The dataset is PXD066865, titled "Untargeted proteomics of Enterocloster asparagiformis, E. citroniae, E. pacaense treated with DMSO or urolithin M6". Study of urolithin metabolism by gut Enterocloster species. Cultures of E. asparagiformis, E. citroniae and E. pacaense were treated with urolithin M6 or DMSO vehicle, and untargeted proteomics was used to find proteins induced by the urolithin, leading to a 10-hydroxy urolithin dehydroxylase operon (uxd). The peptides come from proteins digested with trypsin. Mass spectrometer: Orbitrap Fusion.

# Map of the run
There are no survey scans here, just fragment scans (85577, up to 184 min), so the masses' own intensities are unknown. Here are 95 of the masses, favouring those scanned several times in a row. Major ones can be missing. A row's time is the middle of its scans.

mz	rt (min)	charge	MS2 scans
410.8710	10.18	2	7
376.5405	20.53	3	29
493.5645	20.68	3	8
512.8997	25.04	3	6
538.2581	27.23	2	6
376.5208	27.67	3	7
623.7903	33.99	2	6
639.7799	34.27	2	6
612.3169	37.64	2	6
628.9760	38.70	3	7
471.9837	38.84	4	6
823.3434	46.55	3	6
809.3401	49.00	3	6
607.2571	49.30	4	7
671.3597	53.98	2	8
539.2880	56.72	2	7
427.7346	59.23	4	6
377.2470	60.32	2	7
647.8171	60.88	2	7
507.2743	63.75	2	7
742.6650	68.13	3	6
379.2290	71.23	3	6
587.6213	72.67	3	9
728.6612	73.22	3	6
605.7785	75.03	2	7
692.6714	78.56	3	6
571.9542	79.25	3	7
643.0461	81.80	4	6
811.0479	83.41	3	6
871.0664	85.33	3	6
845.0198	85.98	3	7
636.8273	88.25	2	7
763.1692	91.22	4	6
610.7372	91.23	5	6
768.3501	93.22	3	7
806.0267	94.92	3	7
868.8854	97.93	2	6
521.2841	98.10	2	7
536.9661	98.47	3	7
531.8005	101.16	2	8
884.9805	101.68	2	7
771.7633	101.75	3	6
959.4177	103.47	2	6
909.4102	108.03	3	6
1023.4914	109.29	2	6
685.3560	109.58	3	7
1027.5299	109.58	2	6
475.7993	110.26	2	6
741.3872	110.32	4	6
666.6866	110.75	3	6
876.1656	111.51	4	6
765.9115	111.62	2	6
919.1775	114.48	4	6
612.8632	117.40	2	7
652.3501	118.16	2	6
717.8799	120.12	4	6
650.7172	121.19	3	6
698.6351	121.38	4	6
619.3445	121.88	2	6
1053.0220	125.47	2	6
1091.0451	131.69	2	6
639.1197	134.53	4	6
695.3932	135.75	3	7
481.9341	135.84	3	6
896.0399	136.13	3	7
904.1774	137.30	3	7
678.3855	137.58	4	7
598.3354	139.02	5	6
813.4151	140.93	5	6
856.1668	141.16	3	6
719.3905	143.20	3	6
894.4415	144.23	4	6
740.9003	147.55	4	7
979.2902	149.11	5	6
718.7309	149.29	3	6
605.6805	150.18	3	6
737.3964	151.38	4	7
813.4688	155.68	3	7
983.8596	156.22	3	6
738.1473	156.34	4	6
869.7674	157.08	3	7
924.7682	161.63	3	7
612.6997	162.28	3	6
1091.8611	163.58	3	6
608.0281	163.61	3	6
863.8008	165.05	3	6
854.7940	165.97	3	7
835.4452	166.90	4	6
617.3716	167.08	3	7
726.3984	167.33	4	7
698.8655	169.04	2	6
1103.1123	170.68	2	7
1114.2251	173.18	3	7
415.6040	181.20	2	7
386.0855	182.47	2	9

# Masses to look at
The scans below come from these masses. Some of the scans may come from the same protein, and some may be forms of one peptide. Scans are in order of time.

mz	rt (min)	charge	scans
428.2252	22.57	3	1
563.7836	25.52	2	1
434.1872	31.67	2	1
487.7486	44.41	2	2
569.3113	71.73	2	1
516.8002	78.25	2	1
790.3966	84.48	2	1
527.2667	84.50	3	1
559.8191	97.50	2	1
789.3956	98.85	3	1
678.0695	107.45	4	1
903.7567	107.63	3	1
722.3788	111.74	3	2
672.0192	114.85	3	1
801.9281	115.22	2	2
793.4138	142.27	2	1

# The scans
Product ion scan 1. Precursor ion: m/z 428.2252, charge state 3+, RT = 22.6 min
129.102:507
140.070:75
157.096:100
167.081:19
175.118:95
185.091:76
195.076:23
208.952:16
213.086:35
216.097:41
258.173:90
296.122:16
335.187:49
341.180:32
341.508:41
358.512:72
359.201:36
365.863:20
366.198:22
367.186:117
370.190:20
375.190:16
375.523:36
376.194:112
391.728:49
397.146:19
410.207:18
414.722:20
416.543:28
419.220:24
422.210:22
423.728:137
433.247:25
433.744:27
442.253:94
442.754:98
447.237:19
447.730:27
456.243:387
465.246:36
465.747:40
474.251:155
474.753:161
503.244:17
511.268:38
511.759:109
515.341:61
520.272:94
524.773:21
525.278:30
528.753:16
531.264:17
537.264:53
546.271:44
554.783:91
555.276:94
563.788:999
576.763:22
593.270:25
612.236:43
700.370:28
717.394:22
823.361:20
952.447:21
Proposed sequence: GVSQGHSDAIRR
Probability: 99%
Explained peaks: 175.118 y1 | 515.341 y4 | 258.173 y4^2+ | 717.394 y6 | 359.201 y6^2+ | 456.243 y8^2+ | 520.272 y9^2+ | 563.788 y10^2+ | 376.194 y10^3+ | 157.096 b2 | 952.447 b10 | 554.783 b11^2+ | 700.370 y6-17 | 419.220 y7-17^2+ | 447.237 y8-18^2+ | 447.730 y8-17^2+ | 511.268 y9-18^2+ | 511.759 y9-17^2+ | 555.276 y10-17^2+ | 546.271 b11-17^2+ | 129.102 a2 | 216.097 int SQ | 397.146 int GHSD

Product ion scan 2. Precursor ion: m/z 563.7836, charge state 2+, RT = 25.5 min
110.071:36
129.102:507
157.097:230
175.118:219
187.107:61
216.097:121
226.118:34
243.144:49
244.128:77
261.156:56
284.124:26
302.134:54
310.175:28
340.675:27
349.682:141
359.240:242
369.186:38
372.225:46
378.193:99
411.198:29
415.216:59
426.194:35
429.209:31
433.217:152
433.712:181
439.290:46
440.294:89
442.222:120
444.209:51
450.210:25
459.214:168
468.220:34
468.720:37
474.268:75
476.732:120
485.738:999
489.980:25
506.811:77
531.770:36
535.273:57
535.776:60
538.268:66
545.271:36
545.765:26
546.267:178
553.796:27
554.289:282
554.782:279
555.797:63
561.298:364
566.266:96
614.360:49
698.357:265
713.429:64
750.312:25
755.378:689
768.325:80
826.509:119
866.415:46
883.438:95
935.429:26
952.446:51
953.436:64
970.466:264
Compared with scan 1, the neutral mass is about 156.10 Da lighter. Shared peaks include scan 1's b2, b10 and y1. Shifted by that mass, divided by the ion's charge: scan 1's b11^2+ to 476.732 (b10^2+ here), y4 to 359.240 (y3 here), y6 to 561.298 (y5 here), y8^2+ to 378.193 (y7^2+ here), y9^2+ to 442.222 (y8^2+ here).
Proposed sequence: GVSQGHSDAIR
Probability: 99%
Explained peaks: 175.118 y1 | 359.240 y3 | 474.268 y4 | 561.298 y5 | 698.357 y6 | 349.682 y6^2+ | 755.378 y7 | 378.193 y7^2+ | 883.438 y8 | 442.222 y8^2+ | 970.466 y9 | 485.738 y9^2+ | 535.273 y10^2+ | 157.097 b2 | 244.128 b3 | 429.209 b5 | 566.266 b6 | 768.325 b8 | 952.446 b10 | 476.732 b10^2+ | 340.675 y6-18^2+ | 369.186 y7-18^2+ | 866.415 y8-17 | 433.217 y8-18^2+ | 433.712 y8-17^2+ | 953.436 y9-17 | 226.118 b3-18 | 411.198 b5-18 | 750.312 b8-18 | 935.429 b10-17 | 129.102 a2 | 554.782 precursor-18^2+ | 187.107 int VS | 216.097 int SQ | 110.071 imm(H) | 535.776 y10^2+ iso1

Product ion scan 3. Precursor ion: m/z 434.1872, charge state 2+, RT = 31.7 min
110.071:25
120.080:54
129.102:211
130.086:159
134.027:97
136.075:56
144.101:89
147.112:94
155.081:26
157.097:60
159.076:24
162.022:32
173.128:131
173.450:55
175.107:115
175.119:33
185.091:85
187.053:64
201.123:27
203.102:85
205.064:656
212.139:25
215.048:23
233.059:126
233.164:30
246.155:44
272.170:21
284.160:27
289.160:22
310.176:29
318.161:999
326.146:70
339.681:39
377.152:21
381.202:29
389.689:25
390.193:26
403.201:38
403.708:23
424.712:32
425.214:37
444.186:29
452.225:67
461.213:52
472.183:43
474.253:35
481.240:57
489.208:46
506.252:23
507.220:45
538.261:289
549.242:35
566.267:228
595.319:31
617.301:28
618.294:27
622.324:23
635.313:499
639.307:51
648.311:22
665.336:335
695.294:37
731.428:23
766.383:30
Proposed sequence: C[+58.0055]APGGNYK
Probability: 90%
Explained peaks: 147.112 y1 | 310.176 y2 | 481.240 y4 | 538.261 y5 | 635.313 y6 | 318.161 y6^2+ | 233.059 b2 | 129.102 y1-18 | 130.086 y1-17 | 618.294 y6-17 | 215.048 b2-18 | 134.027 a1 | 205.064 a2 | 155.081 int PG | 326.146 int PGGN | 489.208 int PGGNY | 136.075 imm(Y)
Further peaks fit a co-eluting peptide: TTVNYNR (2+), giving 175.119 y1 | 203.102 b2 | 289.160 y2 | 452.225 y3 | 566.267 y4 | 665.336 y5 | 766.383 y6

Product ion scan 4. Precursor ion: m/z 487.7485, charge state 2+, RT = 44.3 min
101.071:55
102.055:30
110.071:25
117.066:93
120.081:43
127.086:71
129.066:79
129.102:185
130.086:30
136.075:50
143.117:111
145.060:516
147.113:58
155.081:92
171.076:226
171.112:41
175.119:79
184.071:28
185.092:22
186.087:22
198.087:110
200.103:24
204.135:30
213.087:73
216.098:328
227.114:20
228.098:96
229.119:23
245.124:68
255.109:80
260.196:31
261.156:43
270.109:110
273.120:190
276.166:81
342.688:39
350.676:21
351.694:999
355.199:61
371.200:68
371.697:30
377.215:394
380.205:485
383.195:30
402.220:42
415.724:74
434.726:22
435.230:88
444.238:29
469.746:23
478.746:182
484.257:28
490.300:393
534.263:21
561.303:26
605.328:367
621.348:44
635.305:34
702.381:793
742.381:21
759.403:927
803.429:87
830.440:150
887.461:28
Proposed sequence: SGAGPDLTTR
Probability: 99%
Explained peaks: 175.119 y1 | 276.166 y2 | 377.215 y3 | 490.300 y4 | 605.328 y5 | 702.381 y6 | 351.694 y6^2+ | 759.403 y7 | 380.205 y7^2+ | 830.440 y8 | 415.724 y8^2+ | 887.461 y9 | 444.238 y9^2+ | 145.060 b2 | 216.098 b3 | 273.120 b4 | 342.688 y6-18^2+ | 742.381 y7-17 | 371.200 y7-18^2+ | 435.230 y9-18^2+ | 198.087 b3-18 | 255.109 b4-18 | 117.066 a2 | 245.124 a4 | 478.746 precursor-18^2+ | 101.071 int GA-28 | 127.086 int GP-28 | 129.066 int GA | 155.081 int GP | 185.092 int PD-28 | 186.087 int GAG | 213.087 int PD | 229.119 int DL | 270.109 int GPD | 383.195 int GPDL

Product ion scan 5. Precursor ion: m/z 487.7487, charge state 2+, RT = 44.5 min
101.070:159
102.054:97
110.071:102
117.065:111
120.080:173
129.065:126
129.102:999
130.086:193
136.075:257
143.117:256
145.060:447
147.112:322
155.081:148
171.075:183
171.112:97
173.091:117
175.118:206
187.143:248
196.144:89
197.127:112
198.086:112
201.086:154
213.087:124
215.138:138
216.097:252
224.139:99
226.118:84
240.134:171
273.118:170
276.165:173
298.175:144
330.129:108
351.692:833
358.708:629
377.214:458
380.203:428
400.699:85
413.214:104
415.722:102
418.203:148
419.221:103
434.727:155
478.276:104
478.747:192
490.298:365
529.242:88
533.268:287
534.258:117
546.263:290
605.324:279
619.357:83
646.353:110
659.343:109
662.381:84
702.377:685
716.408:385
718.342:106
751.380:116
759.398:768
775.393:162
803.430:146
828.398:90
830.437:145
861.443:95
Same precursor as scan 4 and at about the same time. Shared peaks include scan 4's y4, y5, y6, y6^2+, y7, y7^2+, y8 and y8^2+.
Proposed sequence: SGAGPDLTTR
Probability: 99%
Explained peaks: 175.118 y1 | 276.165 y2 | 377.214 y3 | 490.298 y4 | 605.324 y5 | 702.377 y6 | 351.692 y6^2+ | 759.398 y7 | 380.203 y7^2+ | 830.437 y8 | 415.722 y8^2+ | 145.060 b2 | 216.097 b3 | 273.118 b4 | 198.086 b3-18 | 117.065 a2 | 478.747 precursor-18^2+ | 101.070 int GA-28 | 129.065 int GA | 155.081 int GP | 187.143 int LT-28 | 197.127 int LT-18 | 213.087 int PD | 215.138 int LT | 226.118 int AGP

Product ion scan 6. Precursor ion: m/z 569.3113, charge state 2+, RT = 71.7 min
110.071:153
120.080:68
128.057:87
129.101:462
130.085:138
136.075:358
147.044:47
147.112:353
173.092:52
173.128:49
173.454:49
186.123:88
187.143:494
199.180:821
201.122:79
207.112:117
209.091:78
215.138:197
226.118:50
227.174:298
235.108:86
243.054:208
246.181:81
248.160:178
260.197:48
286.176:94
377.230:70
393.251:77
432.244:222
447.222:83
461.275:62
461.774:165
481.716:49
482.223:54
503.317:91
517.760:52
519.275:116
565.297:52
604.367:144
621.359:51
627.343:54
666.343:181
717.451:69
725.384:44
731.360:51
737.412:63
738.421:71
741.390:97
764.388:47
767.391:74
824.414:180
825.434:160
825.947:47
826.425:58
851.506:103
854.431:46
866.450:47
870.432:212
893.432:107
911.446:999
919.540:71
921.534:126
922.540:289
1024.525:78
Proposed sequence: LLSGTFSPSTK
Probability: 99%
Explained peaks: 147.112 y1 | 248.160 y2 | 432.244 y4 | 519.275 y5 | 666.343 y6 | 767.391 y7 | 824.414 y8 | 911.446 y9 | 1024.525 y10 | 227.174 b2 | 129.101 y1-18 | 130.085 y1-17 | 893.432 y9-18 | 447.222 y9-18^2+ | 199.180 a2 | 173.128 int LS-28 | 201.122 int LS | 207.112 int FS-28 | 235.108 int FS | 120.080 imm(F)

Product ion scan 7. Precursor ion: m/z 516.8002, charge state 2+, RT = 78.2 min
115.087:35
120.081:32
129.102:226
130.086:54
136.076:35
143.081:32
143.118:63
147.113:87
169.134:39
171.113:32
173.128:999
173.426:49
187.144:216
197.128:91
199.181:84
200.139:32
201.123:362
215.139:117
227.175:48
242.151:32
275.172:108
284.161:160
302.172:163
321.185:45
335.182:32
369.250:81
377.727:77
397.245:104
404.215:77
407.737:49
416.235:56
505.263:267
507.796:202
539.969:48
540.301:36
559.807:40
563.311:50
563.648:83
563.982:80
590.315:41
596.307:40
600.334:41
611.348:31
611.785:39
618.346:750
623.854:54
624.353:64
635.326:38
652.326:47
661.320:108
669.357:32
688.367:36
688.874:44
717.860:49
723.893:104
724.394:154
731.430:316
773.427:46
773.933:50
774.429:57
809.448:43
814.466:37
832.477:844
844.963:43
Proposed sequence: SLTILTEGAK
Probability: 99%
Explained peaks: 147.113 y1 | 275.172 y3 | 404.215 y4 | 505.263 y5 | 618.346 y6 | 731.430 y7 | 832.477 y8 | 201.123 b2 | 302.172 b3 | 129.102 y1-18 | 130.086 y1-17 | 200.139 y2-18 | 600.334 y6-18 | 814.466 y8-18 | 407.737 y8-18^2+ | 284.161 b3-18 | 397.245 b4-18 | 173.128 a2 | 507.796 precursor-18^2+ | 187.144 int LT-28 | 197.128 int LT-18 | 199.181 int IL-28 | 215.139 int LT | 227.175 int IL

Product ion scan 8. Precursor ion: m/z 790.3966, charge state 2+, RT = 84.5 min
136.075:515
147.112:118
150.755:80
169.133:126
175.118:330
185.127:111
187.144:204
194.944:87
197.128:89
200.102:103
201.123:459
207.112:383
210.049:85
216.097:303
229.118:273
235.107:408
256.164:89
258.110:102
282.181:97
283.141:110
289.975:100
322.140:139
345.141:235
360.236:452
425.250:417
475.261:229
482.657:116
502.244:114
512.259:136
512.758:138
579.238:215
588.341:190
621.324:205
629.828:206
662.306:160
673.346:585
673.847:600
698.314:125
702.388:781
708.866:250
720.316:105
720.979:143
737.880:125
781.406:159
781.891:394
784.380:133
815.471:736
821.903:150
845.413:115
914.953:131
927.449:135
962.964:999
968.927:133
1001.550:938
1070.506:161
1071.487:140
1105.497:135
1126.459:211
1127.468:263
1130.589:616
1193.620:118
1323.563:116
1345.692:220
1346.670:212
Proposed sequence: YASQEWLNLDGKR
Probability: 99%
Explained peaks: 175.118 y1 | 360.236 y3 | 475.261 y4 | 588.341 y5 | 702.388 y6 | 815.471 y7 | 1001.550 y8 | 1130.589 y9 | 629.828 y10^2+ | 1345.692 y11 | 673.346 y11^2+ | 708.866 y12^2+ | 235.107 b2 | 322.140 b3 | 579.238 b5 | 207.112 a2 | 201.123 int LD-28 | 216.097 int SQ | 229.118 int LD | 258.110 int QE | 345.141 int SQE | 136.075 imm(Y) | 673.847 y11^2+ iso1

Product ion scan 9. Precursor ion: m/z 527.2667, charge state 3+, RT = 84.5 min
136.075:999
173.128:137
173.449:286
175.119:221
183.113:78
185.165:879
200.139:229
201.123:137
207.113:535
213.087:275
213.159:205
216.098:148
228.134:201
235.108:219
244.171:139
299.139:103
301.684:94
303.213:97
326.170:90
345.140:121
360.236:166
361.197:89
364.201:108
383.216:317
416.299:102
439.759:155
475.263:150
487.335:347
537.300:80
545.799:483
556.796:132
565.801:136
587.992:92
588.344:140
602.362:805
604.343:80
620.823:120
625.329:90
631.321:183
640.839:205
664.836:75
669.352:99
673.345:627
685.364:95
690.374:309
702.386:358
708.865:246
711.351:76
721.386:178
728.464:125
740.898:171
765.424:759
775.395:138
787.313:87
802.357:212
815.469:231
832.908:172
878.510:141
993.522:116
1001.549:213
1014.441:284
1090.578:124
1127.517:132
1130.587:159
Same neutral mass as scan 8, at another charge and at about the same time. The peaks in common include scan 8's y4, y5, y6, y7, y8, y9, y11^2+ and y12^2+.
Proposed sequence: YASQEWLNLDGKR
Probability: 99%
Explained peaks: 175.119 y1 | 303.213 y2 | 360.236 y3 | 475.263 y4 | 588.344 y5 | 702.386 y6 | 815.469 y7 | 1001.549 y8 | 1130.587 y9 | 565.801 y9^2+ | 673.345 y11^2+ | 708.865 y12^2+ | 235.108 b2 | 685.364 y6-17 | 556.796 y9-18^2+ | 620.823 y10-18^2+ | 664.836 y11-17^2+ | 207.113 a2 | 345.140 int SQE | 136.075 imm(Y)

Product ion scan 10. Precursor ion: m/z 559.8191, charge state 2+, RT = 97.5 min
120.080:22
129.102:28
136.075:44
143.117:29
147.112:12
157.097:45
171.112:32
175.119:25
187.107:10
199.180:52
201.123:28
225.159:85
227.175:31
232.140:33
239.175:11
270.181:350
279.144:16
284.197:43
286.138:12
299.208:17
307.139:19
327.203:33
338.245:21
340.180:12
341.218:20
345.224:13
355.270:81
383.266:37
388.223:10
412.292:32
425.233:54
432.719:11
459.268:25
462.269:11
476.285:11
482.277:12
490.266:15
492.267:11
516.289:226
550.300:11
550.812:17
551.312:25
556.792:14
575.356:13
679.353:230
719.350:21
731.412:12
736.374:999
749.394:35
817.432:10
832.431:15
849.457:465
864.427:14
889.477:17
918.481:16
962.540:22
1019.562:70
Proposed sequence: VGILGYGNLGR
Probability: 99%
Explained peaks: 175.119 y1 | 232.140 y2 | 345.224 y3 | 459.268 y4 | 516.289 y5 | 679.353 y6 | 340.180 y6^2+ | 736.374 y7 | 849.457 y8 | 425.233 y8^2+ | 962.540 y9 | 1019.562 y10 | 157.097 b2 | 270.181 b3 | 383.266 b4 | 719.350 y7-17 | 832.431 y8-17 | 129.102 a2 | 355.270 a4 | 550.812 precursor-18^2+ | 551.312 precursor-17^2+ | 143.117 int GI-28 | 171.112 int GI | 199.180 int IL-28 | 227.175 int IL | 284.197 int GIL | 341.218 int GILG | 136.075 imm(Y)

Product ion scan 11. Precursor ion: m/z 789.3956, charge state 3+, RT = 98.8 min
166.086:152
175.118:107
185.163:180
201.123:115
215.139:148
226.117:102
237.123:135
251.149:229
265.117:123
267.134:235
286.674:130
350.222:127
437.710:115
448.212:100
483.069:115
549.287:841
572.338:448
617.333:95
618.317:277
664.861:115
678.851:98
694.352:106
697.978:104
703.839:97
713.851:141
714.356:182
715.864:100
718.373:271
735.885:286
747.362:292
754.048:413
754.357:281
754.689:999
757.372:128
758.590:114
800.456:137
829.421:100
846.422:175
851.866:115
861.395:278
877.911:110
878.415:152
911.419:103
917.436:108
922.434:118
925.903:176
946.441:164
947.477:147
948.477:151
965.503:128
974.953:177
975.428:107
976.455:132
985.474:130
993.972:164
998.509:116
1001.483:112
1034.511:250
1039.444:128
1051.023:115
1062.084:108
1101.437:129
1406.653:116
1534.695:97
Proposed sequence: none found

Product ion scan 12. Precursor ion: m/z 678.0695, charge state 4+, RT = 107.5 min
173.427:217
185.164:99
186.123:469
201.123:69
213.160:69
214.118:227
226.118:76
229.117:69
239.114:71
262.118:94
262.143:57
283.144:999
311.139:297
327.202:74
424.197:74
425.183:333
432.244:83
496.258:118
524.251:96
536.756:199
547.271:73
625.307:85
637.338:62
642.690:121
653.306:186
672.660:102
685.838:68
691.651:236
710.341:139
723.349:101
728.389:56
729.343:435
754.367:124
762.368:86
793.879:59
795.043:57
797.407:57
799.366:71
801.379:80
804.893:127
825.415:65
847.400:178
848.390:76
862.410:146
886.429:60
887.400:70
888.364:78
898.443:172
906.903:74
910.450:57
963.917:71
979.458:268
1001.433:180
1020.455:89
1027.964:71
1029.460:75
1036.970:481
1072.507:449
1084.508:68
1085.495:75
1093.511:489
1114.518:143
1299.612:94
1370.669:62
Proposed sequence: YFNVIDSFDTHANIPQHYDAVDK
Probability: 99%
Explained peaks: 262.143 y2 | 432.244 y4 | 547.271 y5 | 710.341 y6 | 847.400 y7 | 424.197 y7^2+ | 1072.507 y9 | 536.756 y9^2+ | 1370.669 y12 | 685.838 y12^2+ | 754.367 y13^2+ | 804.893 y14^2+ | 862.410 y15^2+ | 979.458 y17^2+ | 653.306 y17^3+ | 1036.970 y18^2+ | 691.651 y18^3+ | 1093.511 y19^2+ | 729.343 y19^3+ | 762.368 y20^3+ | 311.139 b2 | 425.183 b3 | 524.251 b4 | 637.338 b5 | 1027.964 y18-18^2+ | 1084.508 y19-18^2+ | 283.144 a2 | 496.258 a4 | 185.164 int VI-28 | 186.123 int NV-28 | 201.123 int ID-28 | 213.160 int VI | 214.118 int NV | 226.118 int PQ | 229.117 int ID | 239.114 int TH | 262.118 int FN | 327.202 int NVI

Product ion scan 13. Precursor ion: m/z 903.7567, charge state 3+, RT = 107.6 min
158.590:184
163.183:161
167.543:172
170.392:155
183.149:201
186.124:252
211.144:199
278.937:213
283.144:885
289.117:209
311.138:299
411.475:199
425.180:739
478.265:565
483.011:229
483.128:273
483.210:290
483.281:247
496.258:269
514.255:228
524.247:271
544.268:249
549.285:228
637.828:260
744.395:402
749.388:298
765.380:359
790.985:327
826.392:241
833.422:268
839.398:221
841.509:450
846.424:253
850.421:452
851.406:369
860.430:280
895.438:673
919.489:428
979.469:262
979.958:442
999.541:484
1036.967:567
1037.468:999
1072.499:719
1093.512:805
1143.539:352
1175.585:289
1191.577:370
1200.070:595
Same neutral mass as scan 12, in a different charge state and at about the same time. Recurring here: that scan's b2, b3, b4, y9, y17^2+, y18^2+ and y19^2+.
Proposed sequence: YFNVIDSFDTHANIPQHYDAVDK
Probability: 90%
Explained peaks: 1072.499 y9 | 979.469 y17^2+ | 1036.967 y18^2+ | 1093.512 y19^2+ | 1200.070 y21^2+ | 311.138 b2 | 425.180 b3 | 524.247 b4 | 839.398 b7 | 1191.577 y21-17^2+ | 283.144 a2 | 496.258 a4 | 1037.468 y18^2+ iso1

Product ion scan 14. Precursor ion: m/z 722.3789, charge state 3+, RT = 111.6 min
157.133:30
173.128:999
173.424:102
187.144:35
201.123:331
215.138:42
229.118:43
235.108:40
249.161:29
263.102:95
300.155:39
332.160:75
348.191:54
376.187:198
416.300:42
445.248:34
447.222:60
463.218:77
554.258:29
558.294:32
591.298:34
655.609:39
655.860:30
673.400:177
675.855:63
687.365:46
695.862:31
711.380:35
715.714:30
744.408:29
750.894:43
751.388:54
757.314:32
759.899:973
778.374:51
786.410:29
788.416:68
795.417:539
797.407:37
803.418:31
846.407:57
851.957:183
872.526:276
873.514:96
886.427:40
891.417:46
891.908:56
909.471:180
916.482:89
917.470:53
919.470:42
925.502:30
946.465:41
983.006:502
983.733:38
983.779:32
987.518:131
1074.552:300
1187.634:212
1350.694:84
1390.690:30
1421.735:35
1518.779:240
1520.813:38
Proposed sequence: TVFDIAPAYLSAQDGAELRK
Probability: 99%
Explained peaks: 416.300 y3 | 673.400 y6 | 916.482 y8 | 987.518 y9 | 1074.552 y10 | 1187.634 y11 | 1350.694 y12 | 675.855 y12^2+ | 1421.735 y13 | 1518.779 y14 | 759.899 y14^2+ | 795.417 y15^2+ | 851.957 y16^2+ | 909.471 y17^2+ | 983.006 y18^2+ | 201.123 b2 | 348.191 b3 | 463.218 b4 | 750.894 y14-18^2+ | 751.388 y14-17^2+ | 786.410 y15-18^2+ | 558.294 b5-18 | 173.128 a2 | 229.118 int DI | 235.108 int AY | 263.102 int FD | 300.155 int DIA | 332.160 int PAY | 376.187 int FDI | 447.222 int FDIA

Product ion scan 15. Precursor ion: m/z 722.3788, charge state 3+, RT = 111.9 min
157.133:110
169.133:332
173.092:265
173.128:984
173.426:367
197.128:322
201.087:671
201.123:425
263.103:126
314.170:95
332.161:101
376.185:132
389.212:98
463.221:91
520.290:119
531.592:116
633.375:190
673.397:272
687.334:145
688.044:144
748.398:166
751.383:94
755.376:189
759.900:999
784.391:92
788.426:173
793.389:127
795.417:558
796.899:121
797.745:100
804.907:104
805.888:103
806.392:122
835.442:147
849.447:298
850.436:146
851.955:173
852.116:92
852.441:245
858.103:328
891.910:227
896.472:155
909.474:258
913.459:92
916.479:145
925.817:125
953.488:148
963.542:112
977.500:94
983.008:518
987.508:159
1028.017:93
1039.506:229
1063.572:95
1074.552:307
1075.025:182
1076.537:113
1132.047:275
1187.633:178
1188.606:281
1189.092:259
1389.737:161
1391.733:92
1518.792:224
Same precursor as scan 14 and at about the same time. The peaks in common include scan 14's y10, y11, y14, y14^2+, y15^2+, y16^2+, y17^2+ and y18^2+.
Proposed sequence: TVFDIAPAYLSAQDGAELRK
Probability: 99%
Explained peaks: 673.397 y6 | 788.426 y7 | 916.479 y8 | 987.508 y9 | 1074.552 y10 | 1187.633 y11 | 1518.792 y14 | 759.900 y14^2+ | 795.417 y15^2+ | 851.955 y16^2+ | 909.474 y17^2+ | 983.008 y18^2+ | 201.123 b2 | 463.221 b4 | 751.383 y14-17^2+ | 173.128 a2 | 314.170 int AEL | 332.161 int PAY | 376.185 int FDI

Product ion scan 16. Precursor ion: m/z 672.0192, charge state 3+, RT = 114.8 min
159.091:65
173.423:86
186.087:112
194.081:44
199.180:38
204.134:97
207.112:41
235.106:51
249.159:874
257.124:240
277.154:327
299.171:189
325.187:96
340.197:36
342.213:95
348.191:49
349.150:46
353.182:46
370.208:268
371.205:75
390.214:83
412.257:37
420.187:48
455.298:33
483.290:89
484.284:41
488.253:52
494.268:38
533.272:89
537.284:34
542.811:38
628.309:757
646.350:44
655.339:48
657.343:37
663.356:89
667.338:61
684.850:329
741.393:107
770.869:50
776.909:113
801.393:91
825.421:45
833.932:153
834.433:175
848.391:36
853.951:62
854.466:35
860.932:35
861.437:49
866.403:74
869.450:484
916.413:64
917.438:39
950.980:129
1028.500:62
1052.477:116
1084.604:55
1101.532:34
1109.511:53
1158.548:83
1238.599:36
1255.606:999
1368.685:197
Proposed sequence: LYANAILPGGKDYTFWGK
Probability: 99%
Explained peaks: 204.134 y2 | 390.214 y3 | 537.284 y4 | 801.393 y6 | 916.413 y7 | 1101.532 y9 | 1158.548 y10 | 1255.606 y11 | 628.309 y11^2+ | 1368.685 y12 | 684.850 y12^2+ | 741.393 y13^2+ | 776.909 y14^2+ | 833.932 y15^2+ | 869.450 y16^2+ | 950.980 y17^2+ | 277.154 b2 | 348.191 b3 | 533.272 b5 | 646.350 b6 | 825.421 y15-17^2+ | 860.932 y16-17^2+ | 249.159 a2 | 186.087 int AN | 207.112 int YA-28 | 235.106 int YA | 257.124 int ANA | 299.171 int NAI | 325.187 int LPGG | 340.197 int PGGK | 349.150 int YAN | 370.208 int ANAI | 412.257 int NAIL | 420.187 int YANA | 159.091 imm(W) | 834.433 y15^2+ iso1 | 861.437 y16-17^2+ iso1

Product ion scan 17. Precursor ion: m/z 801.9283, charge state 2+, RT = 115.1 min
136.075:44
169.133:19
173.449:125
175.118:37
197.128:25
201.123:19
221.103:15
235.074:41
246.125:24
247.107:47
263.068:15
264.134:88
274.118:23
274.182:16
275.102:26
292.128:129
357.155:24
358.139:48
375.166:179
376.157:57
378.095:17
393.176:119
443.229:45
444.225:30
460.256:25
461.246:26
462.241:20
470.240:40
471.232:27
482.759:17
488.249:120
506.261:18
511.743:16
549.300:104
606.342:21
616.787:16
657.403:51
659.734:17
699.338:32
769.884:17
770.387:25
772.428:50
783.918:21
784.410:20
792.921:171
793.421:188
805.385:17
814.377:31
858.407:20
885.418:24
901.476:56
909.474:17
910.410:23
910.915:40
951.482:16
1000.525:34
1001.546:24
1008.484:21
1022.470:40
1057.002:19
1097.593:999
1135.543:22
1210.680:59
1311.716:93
Proposed sequence: QYTIPVEDALQAVR
Probability: 99%
Explained peaks: 175.118 y1 | 657.403 y6 | 772.428 y7 | 901.476 y8 | 1097.593 y10 | 549.300 y10^2+ | 1210.680 y11 | 1311.716 y12 | 292.128 b2 | 393.176 b3 | 506.261 b4 | 274.118 b2-18 | 275.102 b2-17 | 375.166 b3-18 | 488.249 b4-18 | 264.134 a2 | 792.921 precursor-18^2+ | 793.421 precursor-17^2+ | 169.133 int PV-28 | 197.128 int PV | 136.075 imm(Y)

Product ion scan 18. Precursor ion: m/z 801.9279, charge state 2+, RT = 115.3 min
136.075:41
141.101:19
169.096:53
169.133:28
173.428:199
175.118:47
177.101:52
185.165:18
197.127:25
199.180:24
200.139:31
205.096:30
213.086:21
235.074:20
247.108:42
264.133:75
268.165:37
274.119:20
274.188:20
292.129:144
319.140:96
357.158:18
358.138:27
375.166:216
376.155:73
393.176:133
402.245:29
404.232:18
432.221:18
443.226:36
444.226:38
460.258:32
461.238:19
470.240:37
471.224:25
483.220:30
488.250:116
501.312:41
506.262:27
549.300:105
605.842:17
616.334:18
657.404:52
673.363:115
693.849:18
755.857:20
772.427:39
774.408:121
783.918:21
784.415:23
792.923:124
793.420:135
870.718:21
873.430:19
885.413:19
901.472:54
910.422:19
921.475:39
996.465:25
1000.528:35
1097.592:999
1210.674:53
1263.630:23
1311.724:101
The same precursor as scan 17 and at about the same time. Shared peaks include that scan's y1, y6, y7, y8, y10, y10^2+, y11 and y12.
Proposed sequence: QYTIPVEDALQAVR
Probability: 99%
Explained peaks: 175.118 y1 | 274.188 y2 | 657.404 y6 | 772.427 y7 | 901.472 y8 | 1097.592 y10 | 549.300 y10^2+ | 1210.674 y11 | 605.842 y11^2+ | 1311.724 y12 | 292.129 b2 | 393.176 b3 | 506.262 b4 | 274.119 b2-18 | 375.166 b3-18 | 488.250 b4-18 | 264.133 a2 | 792.923 precursor-18^2+ | 793.420 precursor-17^2+ | 169.133 int PV-28 | 197.127 int PV | 136.075 imm(Y)

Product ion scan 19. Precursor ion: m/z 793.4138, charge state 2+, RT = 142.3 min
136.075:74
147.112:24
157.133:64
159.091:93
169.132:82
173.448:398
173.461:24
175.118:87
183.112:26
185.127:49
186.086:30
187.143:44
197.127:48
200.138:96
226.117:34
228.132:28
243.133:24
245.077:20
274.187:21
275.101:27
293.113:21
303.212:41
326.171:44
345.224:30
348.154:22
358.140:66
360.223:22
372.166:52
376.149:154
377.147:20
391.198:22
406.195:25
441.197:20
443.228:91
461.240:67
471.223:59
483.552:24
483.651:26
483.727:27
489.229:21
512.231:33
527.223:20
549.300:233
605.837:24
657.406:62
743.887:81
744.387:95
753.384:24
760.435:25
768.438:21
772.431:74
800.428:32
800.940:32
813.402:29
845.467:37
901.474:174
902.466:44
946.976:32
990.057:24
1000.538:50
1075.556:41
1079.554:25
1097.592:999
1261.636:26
Relative to scan 18, this peptide measures about 17.03 Da lighter. Shared peaks include that scan's y1, y2, y6, y7, y8, y10, y10^2+ and y11^2+. Shifted by that mass: that scan's b2 to 275.101, b3 to 376.149, b4 to 489.229.
Proposed sequence: (pyro)-QYTIPVEDALQAVR
Probability: 99%
Explained peaks: 175.118 y1 | 274.187 y2 | 345.224 y3 | 657.406 y6 | 772.431 y7 | 901.474 y8 | 1000.538 y9 | 1097.592 y10 | 549.300 y10^2+ | 605.837 y11^2+ | 275.101 b2 | 376.149 b3 | 489.229 b4 | 358.140 b3-18 | 471.223 b4-18 | 348.154 a3 | 461.240 a4 | 157.133 int AL-28 | 169.132 int PV-28 | 185.127 int AL | 197.127 int PV | 245.077 int ED | 326.171 int PVE | 441.197 int PVED | 512.231 int PVEDA | 136.075 imm(Y)

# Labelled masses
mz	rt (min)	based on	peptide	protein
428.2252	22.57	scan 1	GVSQGHSDAIRR	Meso-diaminopimelate D-dehydrogenase (A0ABV1D9K9)
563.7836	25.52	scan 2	GVSQGHSDAIR	Meso-diaminopimelate D-dehydrogenase (A0ABV1D9K9)
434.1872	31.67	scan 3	C[+58.0055]APGGNYK	Cell wall-binding repeat protein (C0CXX9)
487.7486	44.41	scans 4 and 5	SGAGPDLTTR	Meso-diaminopimelate D-dehydrogenase (A0ABV1D9K9)
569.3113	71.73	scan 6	LLSGTFSPSTK	Cell wall-binding repeat protein (C0CXX9)
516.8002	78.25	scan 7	SLTILTEGAK	Meso-diaminopimelate D-dehydrogenase (A0ABV1D9K9)
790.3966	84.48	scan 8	YASQEWLNLDGKR	Cell wall-binding repeat protein (C0CXX9)
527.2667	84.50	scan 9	YASQEWLNLDGKR	Cell wall-binding repeat protein (C0CXX9)
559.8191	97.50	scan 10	VGILGYGNLGR	Meso-diaminopimelate D-dehydrogenase (A0ABV1D9K9)
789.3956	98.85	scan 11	unassigned	-
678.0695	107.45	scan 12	YFNVIDSFDTHANIPQHYDAVDK	Meso-diaminopimelate D-dehydrogenase (A0ABV1D9K9)
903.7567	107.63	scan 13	YFNVIDSFDTHANIPQHYDAVDK	Meso-diaminopimelate D-dehydrogenase (A0ABV1D9K9)
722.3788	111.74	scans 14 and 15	TVFDIAPAYLSAQDGAELRK	Meso-diaminopimelate D-dehydrogenase (A0ABV1D9K9)
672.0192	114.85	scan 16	LYANAILPGGKDYTFWGK	Meso-diaminopimelate D-dehydrogenase (A0ABV1D9K9)
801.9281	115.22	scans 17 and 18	QYTIPVEDALQAVR	Meso-diaminopimelate D-dehydrogenase (A0ABV1D9K9)
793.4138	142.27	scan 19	(pyro)-QYTIPVEDALQAVR	Meso-diaminopimelate D-dehydrogenase (A0ABV1D9K9)

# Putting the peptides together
- Scans 1, 2, 4, 5, 7, 10, 12, 13, 14, 15, 16, 17, 18 and 19: 9 peptides of Meso-diaminopimelate D-dehydrogenase (WMQ36_19065, A0ABV1D9K9, Enterocloster hominis). These scans cover residues 5-15, 40-49, 86-108, 133-162, 171-194 and 306-325 of its 328 residues.
- Scans 3, 6, 8 and 9: 3 peptides of Cell wall-binding repeat protein (CLOSTASPAR_01854, C0CXX9, [Clostridium] asparagiforme). These scans cover residues 43-55 and 184-202 of its 272 residues.